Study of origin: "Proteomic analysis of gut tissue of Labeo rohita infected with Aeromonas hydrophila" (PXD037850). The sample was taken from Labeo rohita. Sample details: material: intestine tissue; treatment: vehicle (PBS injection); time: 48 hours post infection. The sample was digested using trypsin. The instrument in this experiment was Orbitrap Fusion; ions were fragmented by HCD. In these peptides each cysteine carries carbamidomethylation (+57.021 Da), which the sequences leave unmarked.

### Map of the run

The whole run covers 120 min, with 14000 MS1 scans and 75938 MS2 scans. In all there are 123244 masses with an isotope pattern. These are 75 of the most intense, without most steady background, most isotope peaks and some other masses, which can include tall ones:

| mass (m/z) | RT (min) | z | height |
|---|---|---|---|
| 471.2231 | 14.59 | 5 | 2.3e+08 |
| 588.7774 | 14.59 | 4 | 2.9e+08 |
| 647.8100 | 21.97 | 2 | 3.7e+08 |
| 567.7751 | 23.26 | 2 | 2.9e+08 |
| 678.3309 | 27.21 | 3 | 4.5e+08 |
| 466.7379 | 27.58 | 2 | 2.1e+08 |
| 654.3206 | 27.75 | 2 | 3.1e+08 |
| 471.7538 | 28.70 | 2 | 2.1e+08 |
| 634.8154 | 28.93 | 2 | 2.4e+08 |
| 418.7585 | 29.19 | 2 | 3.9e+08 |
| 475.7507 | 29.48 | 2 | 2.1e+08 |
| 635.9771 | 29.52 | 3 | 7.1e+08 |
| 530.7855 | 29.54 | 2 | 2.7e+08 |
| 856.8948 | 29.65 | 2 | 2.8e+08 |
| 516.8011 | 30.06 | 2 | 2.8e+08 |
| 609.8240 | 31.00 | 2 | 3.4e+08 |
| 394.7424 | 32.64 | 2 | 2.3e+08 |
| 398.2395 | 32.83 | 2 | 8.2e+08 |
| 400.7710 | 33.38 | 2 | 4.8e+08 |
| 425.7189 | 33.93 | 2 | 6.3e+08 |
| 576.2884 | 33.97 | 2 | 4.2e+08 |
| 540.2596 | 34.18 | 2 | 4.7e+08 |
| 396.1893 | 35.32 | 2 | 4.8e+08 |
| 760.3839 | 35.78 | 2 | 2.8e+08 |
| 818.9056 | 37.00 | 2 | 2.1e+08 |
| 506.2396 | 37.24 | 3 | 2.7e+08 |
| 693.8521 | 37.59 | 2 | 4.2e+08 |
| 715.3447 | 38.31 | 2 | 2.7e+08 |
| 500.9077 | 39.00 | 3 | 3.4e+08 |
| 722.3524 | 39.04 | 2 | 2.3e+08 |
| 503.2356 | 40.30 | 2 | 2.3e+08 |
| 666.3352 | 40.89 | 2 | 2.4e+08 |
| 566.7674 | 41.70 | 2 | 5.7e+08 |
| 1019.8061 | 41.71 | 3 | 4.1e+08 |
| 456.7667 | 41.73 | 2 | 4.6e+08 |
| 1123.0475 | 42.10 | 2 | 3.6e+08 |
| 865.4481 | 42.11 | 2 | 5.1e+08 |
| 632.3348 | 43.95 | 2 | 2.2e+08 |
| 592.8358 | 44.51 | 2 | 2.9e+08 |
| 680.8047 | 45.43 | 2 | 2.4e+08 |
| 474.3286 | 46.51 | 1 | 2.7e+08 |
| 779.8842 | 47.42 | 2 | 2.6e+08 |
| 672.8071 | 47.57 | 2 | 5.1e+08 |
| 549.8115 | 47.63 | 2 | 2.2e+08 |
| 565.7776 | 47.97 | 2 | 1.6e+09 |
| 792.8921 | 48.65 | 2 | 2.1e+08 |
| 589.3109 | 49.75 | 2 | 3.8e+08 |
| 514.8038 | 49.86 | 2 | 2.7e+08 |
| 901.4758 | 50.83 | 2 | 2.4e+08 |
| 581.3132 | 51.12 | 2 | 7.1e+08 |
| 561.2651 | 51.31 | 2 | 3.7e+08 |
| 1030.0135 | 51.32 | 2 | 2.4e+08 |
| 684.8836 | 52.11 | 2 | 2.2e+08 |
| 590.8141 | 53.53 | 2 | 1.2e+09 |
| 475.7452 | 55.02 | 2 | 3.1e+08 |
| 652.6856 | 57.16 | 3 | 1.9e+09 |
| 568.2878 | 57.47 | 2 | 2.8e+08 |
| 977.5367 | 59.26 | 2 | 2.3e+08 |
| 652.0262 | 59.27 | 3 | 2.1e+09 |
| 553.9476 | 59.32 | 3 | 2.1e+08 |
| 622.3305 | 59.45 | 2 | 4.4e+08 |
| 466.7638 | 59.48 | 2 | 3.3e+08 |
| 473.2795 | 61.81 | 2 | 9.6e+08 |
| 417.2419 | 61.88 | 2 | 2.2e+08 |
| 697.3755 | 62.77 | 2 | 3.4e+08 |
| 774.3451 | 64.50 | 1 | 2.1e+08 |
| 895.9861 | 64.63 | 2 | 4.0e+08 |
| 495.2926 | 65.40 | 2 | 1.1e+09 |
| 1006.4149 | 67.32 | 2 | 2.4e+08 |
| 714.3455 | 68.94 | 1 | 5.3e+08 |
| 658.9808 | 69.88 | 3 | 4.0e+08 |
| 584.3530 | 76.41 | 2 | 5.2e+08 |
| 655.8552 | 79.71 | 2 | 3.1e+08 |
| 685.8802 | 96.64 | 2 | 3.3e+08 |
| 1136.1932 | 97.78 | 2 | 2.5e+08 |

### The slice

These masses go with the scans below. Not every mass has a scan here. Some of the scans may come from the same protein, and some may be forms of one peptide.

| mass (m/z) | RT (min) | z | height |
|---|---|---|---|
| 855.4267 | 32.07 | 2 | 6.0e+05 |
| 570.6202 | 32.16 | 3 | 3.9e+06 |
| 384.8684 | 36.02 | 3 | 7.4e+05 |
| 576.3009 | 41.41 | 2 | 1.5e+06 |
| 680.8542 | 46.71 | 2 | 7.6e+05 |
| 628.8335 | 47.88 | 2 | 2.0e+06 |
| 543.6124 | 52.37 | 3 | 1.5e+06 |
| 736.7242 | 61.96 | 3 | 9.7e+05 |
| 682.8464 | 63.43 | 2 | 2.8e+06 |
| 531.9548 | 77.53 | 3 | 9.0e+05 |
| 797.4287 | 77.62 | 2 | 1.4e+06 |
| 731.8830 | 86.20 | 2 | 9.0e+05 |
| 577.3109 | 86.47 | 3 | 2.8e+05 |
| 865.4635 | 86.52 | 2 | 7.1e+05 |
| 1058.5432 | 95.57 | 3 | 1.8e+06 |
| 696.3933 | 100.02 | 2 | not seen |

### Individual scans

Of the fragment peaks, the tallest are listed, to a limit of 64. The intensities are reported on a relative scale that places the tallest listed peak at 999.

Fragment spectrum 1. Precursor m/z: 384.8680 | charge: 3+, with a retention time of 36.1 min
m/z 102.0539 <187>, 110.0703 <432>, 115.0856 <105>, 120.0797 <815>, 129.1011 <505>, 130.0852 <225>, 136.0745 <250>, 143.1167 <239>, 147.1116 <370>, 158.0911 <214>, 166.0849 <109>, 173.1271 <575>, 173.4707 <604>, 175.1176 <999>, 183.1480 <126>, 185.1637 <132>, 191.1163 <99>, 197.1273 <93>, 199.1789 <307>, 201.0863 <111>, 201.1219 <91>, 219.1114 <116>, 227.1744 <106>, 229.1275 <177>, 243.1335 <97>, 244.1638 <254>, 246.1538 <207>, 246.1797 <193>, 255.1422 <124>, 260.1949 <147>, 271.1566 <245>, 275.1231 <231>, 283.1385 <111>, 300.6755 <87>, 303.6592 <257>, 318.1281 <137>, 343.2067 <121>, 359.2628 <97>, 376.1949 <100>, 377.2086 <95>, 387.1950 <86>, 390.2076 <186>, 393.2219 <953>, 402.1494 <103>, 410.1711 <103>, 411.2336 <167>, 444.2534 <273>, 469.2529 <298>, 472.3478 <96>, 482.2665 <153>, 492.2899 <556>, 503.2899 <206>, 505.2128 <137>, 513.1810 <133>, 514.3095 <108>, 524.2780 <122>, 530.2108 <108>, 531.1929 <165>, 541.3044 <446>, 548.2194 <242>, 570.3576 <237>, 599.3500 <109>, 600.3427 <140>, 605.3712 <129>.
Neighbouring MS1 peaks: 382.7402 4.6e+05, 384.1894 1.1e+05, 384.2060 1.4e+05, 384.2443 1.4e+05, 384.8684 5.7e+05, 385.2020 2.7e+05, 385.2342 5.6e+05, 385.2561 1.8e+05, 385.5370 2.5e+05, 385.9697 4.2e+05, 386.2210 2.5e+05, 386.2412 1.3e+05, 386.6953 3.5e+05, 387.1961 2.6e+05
Interpretation: unknown

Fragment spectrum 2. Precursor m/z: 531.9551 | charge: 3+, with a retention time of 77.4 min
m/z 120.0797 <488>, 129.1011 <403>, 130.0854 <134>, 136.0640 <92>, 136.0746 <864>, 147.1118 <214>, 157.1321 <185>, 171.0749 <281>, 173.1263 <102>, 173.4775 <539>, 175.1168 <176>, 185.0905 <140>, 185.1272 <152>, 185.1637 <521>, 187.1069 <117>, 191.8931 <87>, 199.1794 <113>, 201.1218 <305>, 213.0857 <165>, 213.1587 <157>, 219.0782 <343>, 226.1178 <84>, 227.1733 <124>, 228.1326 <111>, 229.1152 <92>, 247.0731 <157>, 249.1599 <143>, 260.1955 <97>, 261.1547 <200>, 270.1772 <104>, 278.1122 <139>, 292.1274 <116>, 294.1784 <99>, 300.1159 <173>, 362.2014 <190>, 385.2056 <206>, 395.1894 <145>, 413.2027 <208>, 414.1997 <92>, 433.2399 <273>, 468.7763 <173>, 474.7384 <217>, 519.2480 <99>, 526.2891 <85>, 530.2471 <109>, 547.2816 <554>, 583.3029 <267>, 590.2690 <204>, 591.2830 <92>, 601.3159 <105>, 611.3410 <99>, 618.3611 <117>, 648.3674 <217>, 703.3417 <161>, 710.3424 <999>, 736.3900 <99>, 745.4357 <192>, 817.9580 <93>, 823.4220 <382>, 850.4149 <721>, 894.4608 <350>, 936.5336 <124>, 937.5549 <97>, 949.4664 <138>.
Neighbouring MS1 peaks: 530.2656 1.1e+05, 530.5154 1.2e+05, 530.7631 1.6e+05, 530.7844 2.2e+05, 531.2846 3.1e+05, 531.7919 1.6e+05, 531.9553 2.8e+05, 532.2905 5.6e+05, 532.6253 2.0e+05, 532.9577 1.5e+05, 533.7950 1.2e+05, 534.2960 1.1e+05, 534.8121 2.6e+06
Interpretation: ETSIIGVALYNATNK
ID confidence: firm, 99%
Source protein: Quinone oxidoreductase (ROHU_000514, A0A498P4F6)
Fragment matches: 129.10 -> y1-H2O+ | 130.09 -> y1-NH3+ | 136.07 -> immonium Y | 147.11 -> y1+ | 213.09 -> b2-H2O+ | 228.13 -> internal-GVA | 261.15 -> y2+ | 270.18 -> internal-IGV | 300.12 -> b3-H2O+ | 362.20 -> y3+ | 413.20 -> b4-H2O+ | 433.24 -> y4+ | 526.29 -> b5-H2O+ | 547.28 -> y5+ | 583.30 -> b6-H2O+ | 601.32 -> b6+ | 710.34 -> y6+ | 823.42 -> y7+ | 894.46 -> y8+

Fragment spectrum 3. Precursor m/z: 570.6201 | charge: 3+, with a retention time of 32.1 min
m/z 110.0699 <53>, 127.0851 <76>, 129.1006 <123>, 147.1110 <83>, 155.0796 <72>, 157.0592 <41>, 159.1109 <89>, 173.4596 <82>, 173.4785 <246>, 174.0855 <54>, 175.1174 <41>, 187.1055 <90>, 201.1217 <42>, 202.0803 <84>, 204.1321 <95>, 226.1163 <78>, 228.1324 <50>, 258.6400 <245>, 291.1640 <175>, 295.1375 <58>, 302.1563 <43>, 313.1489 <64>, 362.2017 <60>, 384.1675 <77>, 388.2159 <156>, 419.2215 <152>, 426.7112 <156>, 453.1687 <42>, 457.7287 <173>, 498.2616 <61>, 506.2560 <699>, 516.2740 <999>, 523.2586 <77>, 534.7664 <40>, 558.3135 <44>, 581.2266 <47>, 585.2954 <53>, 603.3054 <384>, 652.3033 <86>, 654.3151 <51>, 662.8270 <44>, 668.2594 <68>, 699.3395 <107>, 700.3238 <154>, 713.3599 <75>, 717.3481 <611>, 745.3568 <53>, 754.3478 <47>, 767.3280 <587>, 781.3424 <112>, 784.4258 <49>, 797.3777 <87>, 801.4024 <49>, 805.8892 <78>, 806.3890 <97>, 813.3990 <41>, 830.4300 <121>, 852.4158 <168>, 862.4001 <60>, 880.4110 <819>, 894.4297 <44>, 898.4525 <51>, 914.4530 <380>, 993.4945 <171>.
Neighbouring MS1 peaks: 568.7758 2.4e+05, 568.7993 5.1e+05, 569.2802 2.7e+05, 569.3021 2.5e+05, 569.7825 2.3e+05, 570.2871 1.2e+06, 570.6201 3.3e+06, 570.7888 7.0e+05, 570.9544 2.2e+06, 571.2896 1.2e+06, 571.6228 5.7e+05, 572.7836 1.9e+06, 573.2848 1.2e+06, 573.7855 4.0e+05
Interpretation: VSQAHEDIINSPGASGK
ID confidence: firm, 99%
Source protein: Quinone oxidoreductase (ROHU_000514, A0A498P4F6)
Fragment matches: 110.07 -> immonium H | 127.09 -> internal-PG-CO | 129.10 -> y1-H2O+ | 147.11 -> y1+ | 155.08 -> internal-PG | 159.11 -> a2+ | 174.09 -> internal-NS-CO | 187.11 -> b2+ | 202.08 -> internal-NS | 204.13 -> y2+ | 226.12 -> internal-PGA | 228.13 -> internal-IN | 258.64 -> y6++ | 291.16 -> y3+ | 302.16 -> y7++ | 313.15 -> internal-SPGA | 362.20 -> y4+ | 384.17 -> b7++ | 419.22 -> y5+ | 453.17 -> internal-AHED | 498.26 -> y6-H2O+ | 516.27 -> y6+ | 523.26 -> b5+ | 585.30 -> y7-H2O+ | 603.31 -> y7+ | 652.30 -> b6+ | 654.32 -> y13-NH3++ | 662.83 -> y13++ | 699.34 -> y8-H2O+ | 700.32 -> y8-NH3+ | 717.35 -> y8+ | 767.33 -> b7+ | 797.38 -> y16-NH3++ | 805.89 -> y16++ | 806.39 -> y16++ 13C | 813.40 -> y9-NH3+ | 830.43 -> y9+ | 852.42 -> a8+ | 862.40 -> b8-H2O+ | 880.41 -> b8+ | 993.49 -> b9+

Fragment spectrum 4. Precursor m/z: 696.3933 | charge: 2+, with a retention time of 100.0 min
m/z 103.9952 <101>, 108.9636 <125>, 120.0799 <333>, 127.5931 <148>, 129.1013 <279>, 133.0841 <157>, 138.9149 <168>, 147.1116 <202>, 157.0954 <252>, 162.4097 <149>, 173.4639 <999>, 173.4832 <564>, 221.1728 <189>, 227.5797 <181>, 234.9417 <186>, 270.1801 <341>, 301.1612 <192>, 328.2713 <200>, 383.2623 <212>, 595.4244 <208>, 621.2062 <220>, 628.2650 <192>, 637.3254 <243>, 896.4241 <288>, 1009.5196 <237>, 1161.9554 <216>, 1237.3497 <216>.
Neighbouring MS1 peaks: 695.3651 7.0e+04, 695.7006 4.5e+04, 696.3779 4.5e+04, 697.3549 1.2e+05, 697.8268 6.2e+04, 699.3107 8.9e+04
Interpretation: [Carbamyl]-LLIIATSPYTEK
ID confidence: good, 85%
Source protein: RuvB-like helicase (ROHU_030740, A0A498LQK9)
Fragment matches: 129.10 -> a1+ | 147.11 -> y1+ | 157.10 -> b1+ | 270.18 -> b2+ | 383.26 -> b3+ | 637.33 -> y5+ | 896.42 -> y8+ | 1009.52 -> y9+

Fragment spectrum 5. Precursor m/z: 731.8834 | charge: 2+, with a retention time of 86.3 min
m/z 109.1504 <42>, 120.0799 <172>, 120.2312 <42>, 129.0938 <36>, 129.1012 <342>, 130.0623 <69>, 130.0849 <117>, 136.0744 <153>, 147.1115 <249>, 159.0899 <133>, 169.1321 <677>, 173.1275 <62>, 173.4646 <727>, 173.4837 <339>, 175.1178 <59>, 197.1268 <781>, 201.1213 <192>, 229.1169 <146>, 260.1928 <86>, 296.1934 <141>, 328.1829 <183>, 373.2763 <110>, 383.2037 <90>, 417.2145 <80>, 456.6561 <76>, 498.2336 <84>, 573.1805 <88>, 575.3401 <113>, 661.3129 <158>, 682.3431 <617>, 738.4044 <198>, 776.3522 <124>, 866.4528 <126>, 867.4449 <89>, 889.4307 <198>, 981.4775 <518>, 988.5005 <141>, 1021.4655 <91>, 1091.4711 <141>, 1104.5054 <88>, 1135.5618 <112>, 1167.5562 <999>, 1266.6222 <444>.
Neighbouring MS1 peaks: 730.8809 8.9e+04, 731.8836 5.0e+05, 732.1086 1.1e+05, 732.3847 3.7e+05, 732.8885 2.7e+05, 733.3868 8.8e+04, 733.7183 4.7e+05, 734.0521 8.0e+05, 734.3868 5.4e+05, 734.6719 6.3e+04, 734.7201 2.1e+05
Interpretation: VPVWDQYSDLLK
ID confidence: firm, 99%
Source protein: Enoyl-CoA hydratase, mitochondrial (ROHU_019822, A0A498MUH8)
Fragment matches: 129.10 -> y1-H2O+ | 130.08 -> y1-NH3+ | 136.07 -> immonium Y | 147.11 -> y1+ | 159.09 -> immonium W | 169.13 -> a2+ | 197.13 -> b2+ | 201.12 -> internal-DL-CO | 229.12 -> internal-DL | 260.19 -> y2+ | 296.19 -> b3+ | 373.28 -> y3+ | 383.20 -> internal-PVW | 575.34 -> y5+ | 682.34 -> y11++ | 738.40 -> y6+ | 866.45 -> y7+ | 981.48 -> y8+ | 1167.56 -> y9+ | 1266.62 -> y10+

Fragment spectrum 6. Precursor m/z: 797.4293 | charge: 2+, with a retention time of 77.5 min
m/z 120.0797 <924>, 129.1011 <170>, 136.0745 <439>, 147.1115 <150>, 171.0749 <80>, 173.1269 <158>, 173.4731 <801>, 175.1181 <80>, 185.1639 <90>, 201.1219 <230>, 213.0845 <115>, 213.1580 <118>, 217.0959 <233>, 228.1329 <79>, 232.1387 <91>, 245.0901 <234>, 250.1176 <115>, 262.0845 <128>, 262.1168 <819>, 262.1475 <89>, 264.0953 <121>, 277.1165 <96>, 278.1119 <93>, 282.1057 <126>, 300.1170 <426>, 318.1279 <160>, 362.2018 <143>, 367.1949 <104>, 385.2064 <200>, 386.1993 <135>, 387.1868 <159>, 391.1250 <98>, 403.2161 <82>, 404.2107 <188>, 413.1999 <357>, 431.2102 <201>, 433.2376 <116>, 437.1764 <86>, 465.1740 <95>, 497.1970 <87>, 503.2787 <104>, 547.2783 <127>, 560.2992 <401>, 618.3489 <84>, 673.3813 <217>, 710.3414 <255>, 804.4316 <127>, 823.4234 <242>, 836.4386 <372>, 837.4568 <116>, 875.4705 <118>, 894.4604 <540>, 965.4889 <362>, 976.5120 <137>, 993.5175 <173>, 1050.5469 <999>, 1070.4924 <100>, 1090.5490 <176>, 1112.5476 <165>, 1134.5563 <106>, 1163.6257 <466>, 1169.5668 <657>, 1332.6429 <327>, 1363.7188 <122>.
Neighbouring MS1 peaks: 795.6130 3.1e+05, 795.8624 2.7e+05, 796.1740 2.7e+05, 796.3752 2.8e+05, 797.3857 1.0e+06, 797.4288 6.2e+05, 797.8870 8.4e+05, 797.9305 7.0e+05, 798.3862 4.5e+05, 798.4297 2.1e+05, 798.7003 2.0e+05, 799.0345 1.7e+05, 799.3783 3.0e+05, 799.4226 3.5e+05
Same neutral mass as scan 2, at another charge and at about the same time. The peaks in common include that scan's y1+, y3+, y4+, y5+, y6+, y7+ and y8+.
Interpretation: ETSIIGVALYNATNK
ID confidence: firm, 99%
Source protein: Quinone oxidoreductase (ROHU_000514, A0A498P4F6)
Fragment matches: 129.10 -> y1-H2O+ | 136.07 -> immonium Y | 147.11 -> y1+ | 213.08 -> b2-H2O+ | 228.13 -> internal-GVA | 300.12 -> b3-H2O+ | 318.13 -> b3+ | 362.20 -> y3+ | 403.22 -> a4+ | 413.20 -> b4-H2O+ | 431.21 -> b4+ | 433.24 -> y4+ | 547.28 -> y5+ | 710.34 -> y6+ | 823.42 -> y7+ | 894.46 -> y8+ | 1050.55 -> y10+ | 1163.63 -> y11+
Probable co-eluting peptide: CTELNTAWSSLVGR (2+, m/z 797.39): 175.12 -> y1+ | 232.14 -> y2+ | 262.08 -> b2+ | 391.13 -> b3+ | 618.35 -> y6+ | 804.43 -> y7+ | 875.47 -> y8+ | 976.51 -> y9+ | 1090.55 -> y10+

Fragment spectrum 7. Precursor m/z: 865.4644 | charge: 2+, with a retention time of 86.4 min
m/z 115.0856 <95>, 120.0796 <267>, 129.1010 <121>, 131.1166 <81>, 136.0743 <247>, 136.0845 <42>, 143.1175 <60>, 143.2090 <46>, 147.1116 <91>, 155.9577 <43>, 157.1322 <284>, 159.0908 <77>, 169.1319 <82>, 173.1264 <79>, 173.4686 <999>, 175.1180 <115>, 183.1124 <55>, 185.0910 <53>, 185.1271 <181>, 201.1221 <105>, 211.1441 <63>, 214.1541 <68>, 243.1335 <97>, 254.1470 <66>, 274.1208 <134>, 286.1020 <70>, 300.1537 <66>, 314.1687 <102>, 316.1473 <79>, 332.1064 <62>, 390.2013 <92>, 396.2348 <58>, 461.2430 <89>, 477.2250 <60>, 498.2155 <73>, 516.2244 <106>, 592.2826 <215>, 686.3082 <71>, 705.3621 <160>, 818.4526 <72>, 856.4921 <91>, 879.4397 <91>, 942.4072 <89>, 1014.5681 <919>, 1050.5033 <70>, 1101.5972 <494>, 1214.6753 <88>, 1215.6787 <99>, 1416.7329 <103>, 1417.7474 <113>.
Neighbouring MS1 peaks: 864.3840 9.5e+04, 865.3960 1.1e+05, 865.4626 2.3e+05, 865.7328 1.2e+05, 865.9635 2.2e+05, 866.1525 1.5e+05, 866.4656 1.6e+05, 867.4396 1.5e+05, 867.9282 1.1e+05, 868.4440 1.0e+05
Interpretation: ALESDLSPVLIMATNR
ID confidence: firm, 99%
Source protein: RuvB-like helicase (ROHU_030740, A0A498LQK9)
Fragment matches: 157.13 -> a2+ | 173.13 -> internal-LS-CO | 175.12 -> y1+ | 183.11 -> internal-LS-H2O | 185.09 -> internal-SP | 185.13 -> b2+ | 201.12 -> internal-LS | 243.13 -> internal-LE | 314.17 -> b3+ | 316.15 -> internal-SDL | 332.11 -> internal-ESD | 390.20 -> y3+ | 461.24 -> y4+ | 498.22 -> b5-H2O+ | 516.22 -> b5+ | 592.28 -> y5+ | 705.36 -> y6+ | 818.45 -> y7+ | 1014.57 -> y9+ | 1101.60 -> y10+ | 1214.68 -> y11+ | 1215.68 -> y11+ 13C | 1416.73 -> y13+ | 1417.75 -> y13+ 13C

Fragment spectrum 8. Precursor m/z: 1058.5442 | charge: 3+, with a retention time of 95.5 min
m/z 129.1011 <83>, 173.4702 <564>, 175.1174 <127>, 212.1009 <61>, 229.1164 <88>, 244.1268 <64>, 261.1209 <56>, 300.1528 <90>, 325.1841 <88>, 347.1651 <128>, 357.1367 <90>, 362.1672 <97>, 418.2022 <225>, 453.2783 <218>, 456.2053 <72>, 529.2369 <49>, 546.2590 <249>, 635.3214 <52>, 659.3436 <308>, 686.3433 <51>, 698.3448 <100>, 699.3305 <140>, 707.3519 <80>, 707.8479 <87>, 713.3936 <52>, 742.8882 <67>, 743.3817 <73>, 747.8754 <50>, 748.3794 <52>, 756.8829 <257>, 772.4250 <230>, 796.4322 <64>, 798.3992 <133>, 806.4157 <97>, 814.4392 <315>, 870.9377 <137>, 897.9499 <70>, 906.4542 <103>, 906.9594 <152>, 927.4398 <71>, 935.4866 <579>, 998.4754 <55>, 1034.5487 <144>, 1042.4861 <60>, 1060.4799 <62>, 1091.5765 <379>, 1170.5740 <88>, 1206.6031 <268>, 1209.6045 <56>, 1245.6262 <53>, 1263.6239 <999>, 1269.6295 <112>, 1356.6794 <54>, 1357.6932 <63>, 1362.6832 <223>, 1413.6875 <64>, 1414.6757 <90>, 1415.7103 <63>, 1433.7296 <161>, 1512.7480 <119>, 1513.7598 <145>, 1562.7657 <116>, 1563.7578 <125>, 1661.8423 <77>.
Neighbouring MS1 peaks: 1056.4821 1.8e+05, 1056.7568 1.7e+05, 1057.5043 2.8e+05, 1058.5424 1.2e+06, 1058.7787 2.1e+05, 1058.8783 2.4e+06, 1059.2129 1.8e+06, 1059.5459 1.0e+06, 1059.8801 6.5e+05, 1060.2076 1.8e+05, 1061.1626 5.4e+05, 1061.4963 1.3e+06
Interpretation: KPNLPYTPGSDVSGVVEAVGDGVYLLQAGDR
ID confidence: firm, 99%
Source protein: Quinone oxidoreductase (ROHU_000514, A0A498P4F6)
Fragment matches: 175.12 -> y1+ | 212.10 -> internal-PN | 229.12 -> internal-VE | 244.13 -> internal-VSG | 261.12 -> internal-PY | 300.15 -> internal-VEA | 325.18 -> internal-PNL | 347.17 -> y3+ | 357.14 -> internal-PGSD | 362.17 -> internal-PYT | 418.20 -> y4+ | 453.28 -> b4+ | 456.21 -> internal-PGSDV | 529.24 -> y5-NH3+ | 546.26 -> y5+ | 635.32 -> b12++ | 659.34 -> y6+ | 686.34 -> internal-PNLPYT | 698.34 -> b14-H2O++ | 707.35 -> b14++ | 707.85 -> b14++ 13C | 713.39 -> b6+ | 747.88 -> b15-H2O++ | 748.38 -> b15-H2O++ 13C | 756.88 -> b15++ | 772.43 -> y7+ | 796.43 -> b7-H2O+ | 806.42 -> b16++ | 814.44 -> b7+ | 870.94 -> b17++ | 897.95 -> b18-NH3++ | 906.45 -> b18++ | 906.96 -> b18++ 13C | 935.49 -> y8+ | 1034.55 -> y9+ | 1091.58 -> y10+ | 1170.57 -> b11+ | 1206.60 -> y11+ | 1263.62 -> y12+ | 1269.63 -> b12+ | 1356.68 -> b13+ | 1357.69 -> b13+ 13C | 1362.68 -> y13+ | 1413.69 -> b14+ | 1415.71 -> y14-H2O+ | 1433.73 -> y14+ | 1512.75 -> b15+ | 1513.76 -> b15+ 13C | 1562.77 -> y15+ | 1563.76 -> y15+ 13C | 1661.84 -> y16+

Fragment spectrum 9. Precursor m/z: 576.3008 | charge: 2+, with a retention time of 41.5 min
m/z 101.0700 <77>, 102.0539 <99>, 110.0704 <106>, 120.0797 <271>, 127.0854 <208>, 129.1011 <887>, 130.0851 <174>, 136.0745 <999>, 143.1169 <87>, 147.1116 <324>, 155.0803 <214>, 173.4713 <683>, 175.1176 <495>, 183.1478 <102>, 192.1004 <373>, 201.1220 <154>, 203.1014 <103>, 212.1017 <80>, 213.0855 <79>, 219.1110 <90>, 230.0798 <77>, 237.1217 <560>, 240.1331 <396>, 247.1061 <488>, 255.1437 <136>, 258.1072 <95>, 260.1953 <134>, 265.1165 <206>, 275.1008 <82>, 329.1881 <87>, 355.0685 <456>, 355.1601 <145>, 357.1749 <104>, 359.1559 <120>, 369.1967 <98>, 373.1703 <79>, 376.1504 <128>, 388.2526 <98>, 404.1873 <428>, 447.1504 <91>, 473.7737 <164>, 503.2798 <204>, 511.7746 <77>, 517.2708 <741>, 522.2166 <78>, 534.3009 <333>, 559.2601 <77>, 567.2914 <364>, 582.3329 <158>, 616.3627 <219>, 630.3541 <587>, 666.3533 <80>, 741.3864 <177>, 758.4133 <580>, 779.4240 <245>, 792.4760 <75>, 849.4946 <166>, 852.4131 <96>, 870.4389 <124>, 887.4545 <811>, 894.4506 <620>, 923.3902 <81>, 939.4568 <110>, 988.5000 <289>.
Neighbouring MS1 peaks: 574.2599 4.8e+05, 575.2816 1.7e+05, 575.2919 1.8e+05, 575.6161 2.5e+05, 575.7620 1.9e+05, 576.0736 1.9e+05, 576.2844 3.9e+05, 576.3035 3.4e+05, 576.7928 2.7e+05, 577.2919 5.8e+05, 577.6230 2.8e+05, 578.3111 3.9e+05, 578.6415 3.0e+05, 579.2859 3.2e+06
Interpretation: EKDYLDQIK
ID confidence: firm, 99%
Source protein: Quinone oxidoreductase (ROHU_000514, A0A498P4F6)
Fragment matches: 101.07 -> immonium Q | 102.05 -> a1+ | 129.10 -> y1-H2O+ | 130.09 -> y1-NH3+ | 136.07 -> immonium Y | 147.11 -> y1+ | 240.13 -> b2-H2O+ | 260.20 -> y2+ | 355.16 -> b3-H2O+ | 357.17 -> internal-LDQ | 373.17 -> b3+ | 388.25 -> y3+ | 503.28 -> y4+ | 511.77 -> y8++ | 567.29 -> p-H2O++ | 616.36 -> y5+ | 779.42 -> y6+ | 894.45 -> y7+

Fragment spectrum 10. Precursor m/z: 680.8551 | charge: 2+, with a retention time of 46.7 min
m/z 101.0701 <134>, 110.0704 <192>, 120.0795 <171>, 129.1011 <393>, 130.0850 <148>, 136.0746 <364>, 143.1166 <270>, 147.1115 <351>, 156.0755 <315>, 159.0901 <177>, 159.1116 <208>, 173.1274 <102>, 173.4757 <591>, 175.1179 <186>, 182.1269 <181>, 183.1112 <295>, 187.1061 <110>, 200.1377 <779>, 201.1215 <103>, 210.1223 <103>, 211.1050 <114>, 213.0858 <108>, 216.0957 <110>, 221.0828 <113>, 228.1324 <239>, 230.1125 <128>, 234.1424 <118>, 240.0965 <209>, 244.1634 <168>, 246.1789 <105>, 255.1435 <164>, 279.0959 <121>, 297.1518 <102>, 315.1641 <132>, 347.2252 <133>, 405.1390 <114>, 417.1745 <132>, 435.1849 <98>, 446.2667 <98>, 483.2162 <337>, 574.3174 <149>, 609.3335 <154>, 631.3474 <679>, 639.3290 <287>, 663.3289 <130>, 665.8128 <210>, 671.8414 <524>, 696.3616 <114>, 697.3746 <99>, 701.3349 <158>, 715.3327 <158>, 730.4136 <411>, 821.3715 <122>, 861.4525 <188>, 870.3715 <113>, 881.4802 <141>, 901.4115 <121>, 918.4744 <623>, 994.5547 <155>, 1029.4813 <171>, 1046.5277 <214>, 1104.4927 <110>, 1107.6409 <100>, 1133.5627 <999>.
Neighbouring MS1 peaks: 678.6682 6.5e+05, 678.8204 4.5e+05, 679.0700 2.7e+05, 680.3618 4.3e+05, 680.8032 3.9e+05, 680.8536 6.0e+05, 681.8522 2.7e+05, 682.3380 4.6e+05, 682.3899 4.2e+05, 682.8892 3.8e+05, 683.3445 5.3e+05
Interpretation: QVSQGMVGQLASR
ID confidence: firm, 99%
Source protein: RuvB-like helicase (ROHU_030740, A0A498LQK9)
Fragment matches: 101.07 -> a1+ | 159.11 -> internal-VS-CO | 175.12 -> y1+ | 187.11 -> internal-VS | 200.14 -> a2+ | 210.12 -> b2-H2O+ | 211.11 -> b2-NH3+ | 216.10 -> internal-SQ | 228.13 -> b2+ | 297.15 -> b3-H2O+ | 315.16 -> b3+ | 446.27 -> y4+ | 483.22 -> b5-NH3+ | 631.35 -> y6+ | 671.84 -> p-H2O++ | 730.41 -> y7+ | 861.45 -> y8+ | 918.47 -> y9+ | 1046.53 -> y10+ | 1133.56 -> y11+

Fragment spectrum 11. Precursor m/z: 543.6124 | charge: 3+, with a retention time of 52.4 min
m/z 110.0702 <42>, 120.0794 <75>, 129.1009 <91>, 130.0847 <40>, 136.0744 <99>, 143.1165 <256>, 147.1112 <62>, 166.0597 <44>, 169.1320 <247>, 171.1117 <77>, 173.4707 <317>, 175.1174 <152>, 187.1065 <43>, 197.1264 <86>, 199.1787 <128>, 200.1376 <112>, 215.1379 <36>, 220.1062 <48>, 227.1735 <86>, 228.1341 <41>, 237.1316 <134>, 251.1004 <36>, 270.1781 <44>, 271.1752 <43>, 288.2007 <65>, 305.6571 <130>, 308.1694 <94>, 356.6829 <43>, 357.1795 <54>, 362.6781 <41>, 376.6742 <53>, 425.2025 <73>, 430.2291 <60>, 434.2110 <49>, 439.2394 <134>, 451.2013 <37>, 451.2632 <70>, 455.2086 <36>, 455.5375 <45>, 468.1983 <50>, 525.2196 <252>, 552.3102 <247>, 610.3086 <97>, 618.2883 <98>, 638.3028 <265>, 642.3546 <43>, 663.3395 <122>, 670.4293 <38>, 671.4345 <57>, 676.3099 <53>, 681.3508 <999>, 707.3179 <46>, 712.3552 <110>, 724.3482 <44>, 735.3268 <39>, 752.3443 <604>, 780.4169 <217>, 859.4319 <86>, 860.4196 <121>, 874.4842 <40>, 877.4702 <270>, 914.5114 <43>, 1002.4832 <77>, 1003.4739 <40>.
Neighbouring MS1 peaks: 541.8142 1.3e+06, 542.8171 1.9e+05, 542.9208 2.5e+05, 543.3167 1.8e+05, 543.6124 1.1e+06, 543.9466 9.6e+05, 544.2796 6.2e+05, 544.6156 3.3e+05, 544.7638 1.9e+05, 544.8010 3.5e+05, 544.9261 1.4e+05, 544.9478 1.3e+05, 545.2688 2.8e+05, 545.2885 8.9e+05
Interpretation: VHACGINPVETYIR
ID confidence: firm, 99%
Source protein: Quinone oxidoreductase (ROHU_000514, A0A498P4F6)
Fragment matches: 110.07 -> immonium H | 136.07 -> immonium Y | 143.12 -> internal-GI-CO | 169.13 -> internal-PV-CO | 171.11 -> internal-GI | 175.12 -> y1+ | 197.13 -> internal-PV | 200.14 -> internal-IN-CO | 228.13 -> internal-IN | 237.13 -> b2+ | 271.18 -> y2-NH3+ | 288.20 -> y2+ | 308.17 -> b3+ | 376.67 -> b7++ | 425.20 -> b8++ | 430.23 -> y7-H2O++ | 439.24 -> y7++ | 451.26 -> y3+ | 468.20 -> b4+ | 525.22 -> b5+ | 552.31 -> y4+ | 610.31 -> a6+ | 638.30 -> b6+ | 663.34 -> y5-H2O+ | 681.35 -> y5+ | 724.35 -> a7+ | 752.34 -> b7+ | 780.42 -> y6+ | 877.47 -> y7+

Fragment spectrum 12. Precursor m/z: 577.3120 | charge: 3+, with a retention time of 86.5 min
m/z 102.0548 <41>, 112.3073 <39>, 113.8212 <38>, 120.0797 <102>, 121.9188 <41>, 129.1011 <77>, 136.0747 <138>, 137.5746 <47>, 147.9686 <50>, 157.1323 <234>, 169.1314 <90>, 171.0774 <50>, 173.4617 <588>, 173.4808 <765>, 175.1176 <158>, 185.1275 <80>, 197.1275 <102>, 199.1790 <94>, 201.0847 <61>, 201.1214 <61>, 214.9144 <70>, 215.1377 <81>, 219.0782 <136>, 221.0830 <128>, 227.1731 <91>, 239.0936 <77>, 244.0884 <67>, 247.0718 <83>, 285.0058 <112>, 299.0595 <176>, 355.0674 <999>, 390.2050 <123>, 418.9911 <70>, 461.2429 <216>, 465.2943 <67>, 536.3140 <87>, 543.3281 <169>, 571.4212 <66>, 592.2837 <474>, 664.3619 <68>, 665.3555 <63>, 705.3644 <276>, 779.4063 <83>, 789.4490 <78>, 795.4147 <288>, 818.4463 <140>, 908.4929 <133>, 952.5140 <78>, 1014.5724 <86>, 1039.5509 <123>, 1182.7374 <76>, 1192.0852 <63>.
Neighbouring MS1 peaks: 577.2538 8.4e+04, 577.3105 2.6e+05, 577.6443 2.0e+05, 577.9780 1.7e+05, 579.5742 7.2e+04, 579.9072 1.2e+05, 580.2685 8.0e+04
The same neutral mass as scan 7, in a different charge state and at about the same time. The peaks in common include that scan's b2+, y1+, y3+, y4+, y5+, y6+, y7+ and y9+.
Interpretation: ALESDLSPVLIMATNR
ID confidence: firm, 99%
Source protein: RuvB-like helicase (ROHU_030740, A0A498LQK9)
Fragment matches: 102.05 -> immonium E | 157.13 -> a2+ | 175.12 -> y1+ | 185.13 -> b2+ | 390.21 -> y3+ | 461.24 -> y4+ | 592.28 -> y5+ | 665.36 -> y12++ | 705.36 -> y6+ | 818.45 -> y7+ | 1014.57 -> y9+

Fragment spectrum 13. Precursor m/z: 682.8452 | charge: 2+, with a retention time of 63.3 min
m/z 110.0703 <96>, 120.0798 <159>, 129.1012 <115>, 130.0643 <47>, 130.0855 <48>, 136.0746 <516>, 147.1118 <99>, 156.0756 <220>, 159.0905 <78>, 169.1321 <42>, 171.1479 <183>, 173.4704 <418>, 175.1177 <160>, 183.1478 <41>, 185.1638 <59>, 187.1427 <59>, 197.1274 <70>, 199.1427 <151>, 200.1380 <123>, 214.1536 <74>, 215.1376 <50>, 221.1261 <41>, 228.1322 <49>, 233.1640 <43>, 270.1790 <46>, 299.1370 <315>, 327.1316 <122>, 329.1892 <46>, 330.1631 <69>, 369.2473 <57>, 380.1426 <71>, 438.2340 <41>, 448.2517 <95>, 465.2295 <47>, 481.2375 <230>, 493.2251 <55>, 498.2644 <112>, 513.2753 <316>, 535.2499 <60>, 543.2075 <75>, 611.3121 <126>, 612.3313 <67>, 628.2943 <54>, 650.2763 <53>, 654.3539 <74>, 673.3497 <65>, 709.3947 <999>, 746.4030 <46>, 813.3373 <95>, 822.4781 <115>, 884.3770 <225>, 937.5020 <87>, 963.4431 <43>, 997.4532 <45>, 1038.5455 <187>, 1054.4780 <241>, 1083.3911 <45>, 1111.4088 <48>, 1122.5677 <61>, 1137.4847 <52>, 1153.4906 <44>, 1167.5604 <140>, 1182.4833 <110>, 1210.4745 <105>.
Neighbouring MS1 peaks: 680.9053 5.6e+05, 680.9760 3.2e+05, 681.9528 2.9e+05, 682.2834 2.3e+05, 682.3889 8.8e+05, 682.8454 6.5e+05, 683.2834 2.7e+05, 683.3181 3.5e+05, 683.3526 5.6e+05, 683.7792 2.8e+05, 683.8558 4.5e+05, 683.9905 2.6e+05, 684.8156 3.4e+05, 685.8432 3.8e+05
Interpretation: YYTDLPVPSPGR
ID confidence: firm, 99%
Source protein: Quinone oxidoreductase (ROHU_000514, A0A498P4F6)
Fragment matches: 136.07 -> immonium Y | 175.12 -> y1+ | 299.14 -> a2+ | 327.13 -> b2+ | 329.19 -> y3+ | 330.16 -> internal-TDL | 380.14 -> internal-YTD | 493.23 -> internal-YTDL | 513.28 -> y5+ | 543.21 -> b4+ | 709.39 -> y7+ | 822.48 -> y8+ | 937.50 -> y9+ | 1038.55 -> y10+
Probable co-eluting peptide: VVIGIAYDCVEK (2+, m/z 683.36): 147.11 -> y1+ | 199.14 -> b2+ | 369.25 -> b4+ | 535.25 -> y4+ | 650.28 -> y5+ | 813.34 -> y6+ | 884.38 -> y7+ | 997.45 -> y8+ | 1054.48 -> y9+ | 1167.56 -> y10+

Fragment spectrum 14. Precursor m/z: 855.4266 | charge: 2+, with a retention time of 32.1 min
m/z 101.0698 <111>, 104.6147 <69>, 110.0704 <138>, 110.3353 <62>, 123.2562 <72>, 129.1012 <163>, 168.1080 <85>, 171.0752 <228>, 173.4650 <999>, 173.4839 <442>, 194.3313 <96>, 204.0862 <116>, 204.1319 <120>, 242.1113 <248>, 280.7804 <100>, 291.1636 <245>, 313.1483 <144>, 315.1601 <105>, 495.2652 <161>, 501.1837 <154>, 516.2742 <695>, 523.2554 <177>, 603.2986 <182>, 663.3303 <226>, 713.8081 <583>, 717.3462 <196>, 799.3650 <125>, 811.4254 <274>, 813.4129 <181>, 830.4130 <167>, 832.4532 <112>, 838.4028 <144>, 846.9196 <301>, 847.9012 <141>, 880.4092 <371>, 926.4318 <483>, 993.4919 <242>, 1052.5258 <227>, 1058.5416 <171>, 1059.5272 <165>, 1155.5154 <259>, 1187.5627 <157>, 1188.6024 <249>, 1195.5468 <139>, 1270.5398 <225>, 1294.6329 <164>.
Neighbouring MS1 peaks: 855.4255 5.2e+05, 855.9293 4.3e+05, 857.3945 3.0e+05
Same neutral mass as scan 3, at another charge and at about the same time. The peaks in common include that scan's b5+, b8+, b9+, y2+, y3+, y6+, y7+ and y8+.
Interpretation: VSQAHEDIINSPGASGK
ID confidence: firm, 99%
Source protein: Quinone oxidoreductase (ROHU_000514, A0A498P4F6)
Fragment matches: 101.07 -> immonium Q | 110.07 -> immonium H | 129.10 -> y1-H2O+ | 204.13 -> y2+ | 242.11 -> internal-SPG | 291.16 -> y3+ | 313.15 -> internal-SPGA | 315.16 -> b3+ | 495.27 -> a5+ | 516.27 -> y6+ | 523.26 -> b5+ | 603.30 -> y7+ | 717.35 -> y8+ | 813.41 -> y9-NH3+ | 880.41 -> b8+ | 993.49 -> b9+ | 1058.54 -> y11+ | 1187.56 -> y12+

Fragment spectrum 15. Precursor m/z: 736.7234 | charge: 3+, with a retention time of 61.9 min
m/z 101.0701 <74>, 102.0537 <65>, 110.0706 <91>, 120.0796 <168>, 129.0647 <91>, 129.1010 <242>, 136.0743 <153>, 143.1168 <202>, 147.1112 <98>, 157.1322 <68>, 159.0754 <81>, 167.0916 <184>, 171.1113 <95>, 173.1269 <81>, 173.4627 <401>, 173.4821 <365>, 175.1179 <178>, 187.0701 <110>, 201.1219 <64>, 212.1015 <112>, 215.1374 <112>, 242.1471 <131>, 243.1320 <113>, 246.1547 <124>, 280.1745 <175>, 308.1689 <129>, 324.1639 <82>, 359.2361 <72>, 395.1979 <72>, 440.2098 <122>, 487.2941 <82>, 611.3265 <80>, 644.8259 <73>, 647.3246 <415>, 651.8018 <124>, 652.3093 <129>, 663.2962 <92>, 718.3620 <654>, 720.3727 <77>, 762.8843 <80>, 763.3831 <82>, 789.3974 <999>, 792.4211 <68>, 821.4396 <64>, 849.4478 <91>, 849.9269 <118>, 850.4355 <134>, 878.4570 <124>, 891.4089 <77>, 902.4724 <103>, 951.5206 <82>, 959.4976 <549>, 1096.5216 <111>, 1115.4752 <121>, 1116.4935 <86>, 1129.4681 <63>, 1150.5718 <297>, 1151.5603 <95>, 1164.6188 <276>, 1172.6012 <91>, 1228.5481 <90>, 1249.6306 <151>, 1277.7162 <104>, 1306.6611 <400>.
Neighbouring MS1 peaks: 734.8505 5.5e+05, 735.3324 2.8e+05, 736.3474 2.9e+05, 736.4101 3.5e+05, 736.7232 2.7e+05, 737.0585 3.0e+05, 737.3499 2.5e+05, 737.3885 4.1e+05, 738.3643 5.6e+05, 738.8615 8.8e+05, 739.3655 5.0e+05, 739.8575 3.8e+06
Interpretation: AGETVLIHGASGGVGIAACQIAR
ID confidence: firm, 99%
Source protein: Quinone oxidoreductase (ROHU_000514, A0A498P4F6)
Fragment matches: 101.07 -> a2+ | 102.05 -> immonium E | 110.07 -> immonium H | 129.06 -> b2+ | 143.12 -> internal-GI-CO | 159.08 -> internal-AS | 171.11 -> internal-GI | 173.13 -> internal-TV-CO | 175.12 -> y1+ | 187.07 -> internal-GE | 201.12 -> internal-TV | 242.15 -> internal-QI | 246.15 -> y2+ | 308.17 -> internal-IHG | 324.16 -> y5++ | 359.24 -> y3+ | 395.20 -> y7++ | 440.21 -> b5-H2O+ | 487.29 -> y4+ | 644.83 -> b15-H2O++ | 647.32 -> y5+ | 718.36 -> y6+ | 762.88 -> y16++ | 763.38 -> y16++ 13C | 789.40 -> y7+ | 821.44 -> b8+ | 878.46 -> b9+ | 902.47 -> y8+ | 959.50 -> y9+ | 1150.57 -> b13+ | 1172.60 -> y12+ | 1249.63 -> b14+ | 1306.66 -> b15+

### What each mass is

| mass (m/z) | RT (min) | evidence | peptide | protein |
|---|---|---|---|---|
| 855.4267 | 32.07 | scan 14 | VSQAHEDIINSPGASGK | Quinone oxidoreductase (A0A498P4F6) |
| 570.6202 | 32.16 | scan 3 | VSQAHEDIINSPGASGK | Quinone oxidoreductase (A0A498P4F6) |
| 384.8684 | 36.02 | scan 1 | not assigned | - |
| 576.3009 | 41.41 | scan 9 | EKDYLDQIK | Quinone oxidoreductase (A0A498P4F6) |
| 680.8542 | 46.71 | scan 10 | QVSQGMVGQLASR | RuvB-like helicase (A0A498LQK9) |
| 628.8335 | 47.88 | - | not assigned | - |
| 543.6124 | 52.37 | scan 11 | VHACGINPVETYIR | Quinone oxidoreductase (A0A498P4F6) |
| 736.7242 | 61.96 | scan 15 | AGETVLIHGASGGVGIAACQIAR | Quinone oxidoreductase (A0A498P4F6) |
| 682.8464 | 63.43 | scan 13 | YYTDLPVPSPGR | Quinone oxidoreductase (A0A498P4F6) |
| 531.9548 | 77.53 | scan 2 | ETSIIGVALYNATNK | Quinone oxidoreductase (A0A498P4F6) |
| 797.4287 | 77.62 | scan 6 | ETSIIGVALYNATNK | Quinone oxidoreductase (A0A498P4F6) |
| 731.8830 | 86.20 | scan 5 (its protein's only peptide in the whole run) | VPVWDQYSDLLK | Enoyl-CoA hydratase, mitochondrial (A0A498MUH8) (rests on one peptide) |
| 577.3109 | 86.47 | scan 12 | ALESDLSPVLIMATNR | RuvB-like helicase (A0A498LQK9) |
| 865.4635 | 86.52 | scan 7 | ALESDLSPVLIMATNR | RuvB-like helicase (A0A498LQK9) |
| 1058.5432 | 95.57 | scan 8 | KPNLPYTPGSDVSGVVEAVGDGVYLLQAGDR | Quinone oxidoreductase (A0A498P4F6) |
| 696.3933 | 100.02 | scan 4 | [Carbamyl]-LLIIATSPYTEK | RuvB-like helicase (A0A498LQK9) |

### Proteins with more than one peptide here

- Scans 2, 3, 6, 8, 9, 11, 13, 14 and 15: 7 peptides of Quinone oxidoreductase (ROHU_000514, A0A498P4F6). These scans cover residues 49-60, 67-80, 87-117, 173-195, 227-235, 288-302 and 333-349 of its 354 residues.
- Scans 4, 7, 10 and 12: 3 peptides of RuvB-like helicase (ROHU_030740, A0A498LQK9). These scans cover residues 125-137, 399-414 and 438-449 of its 547 residues.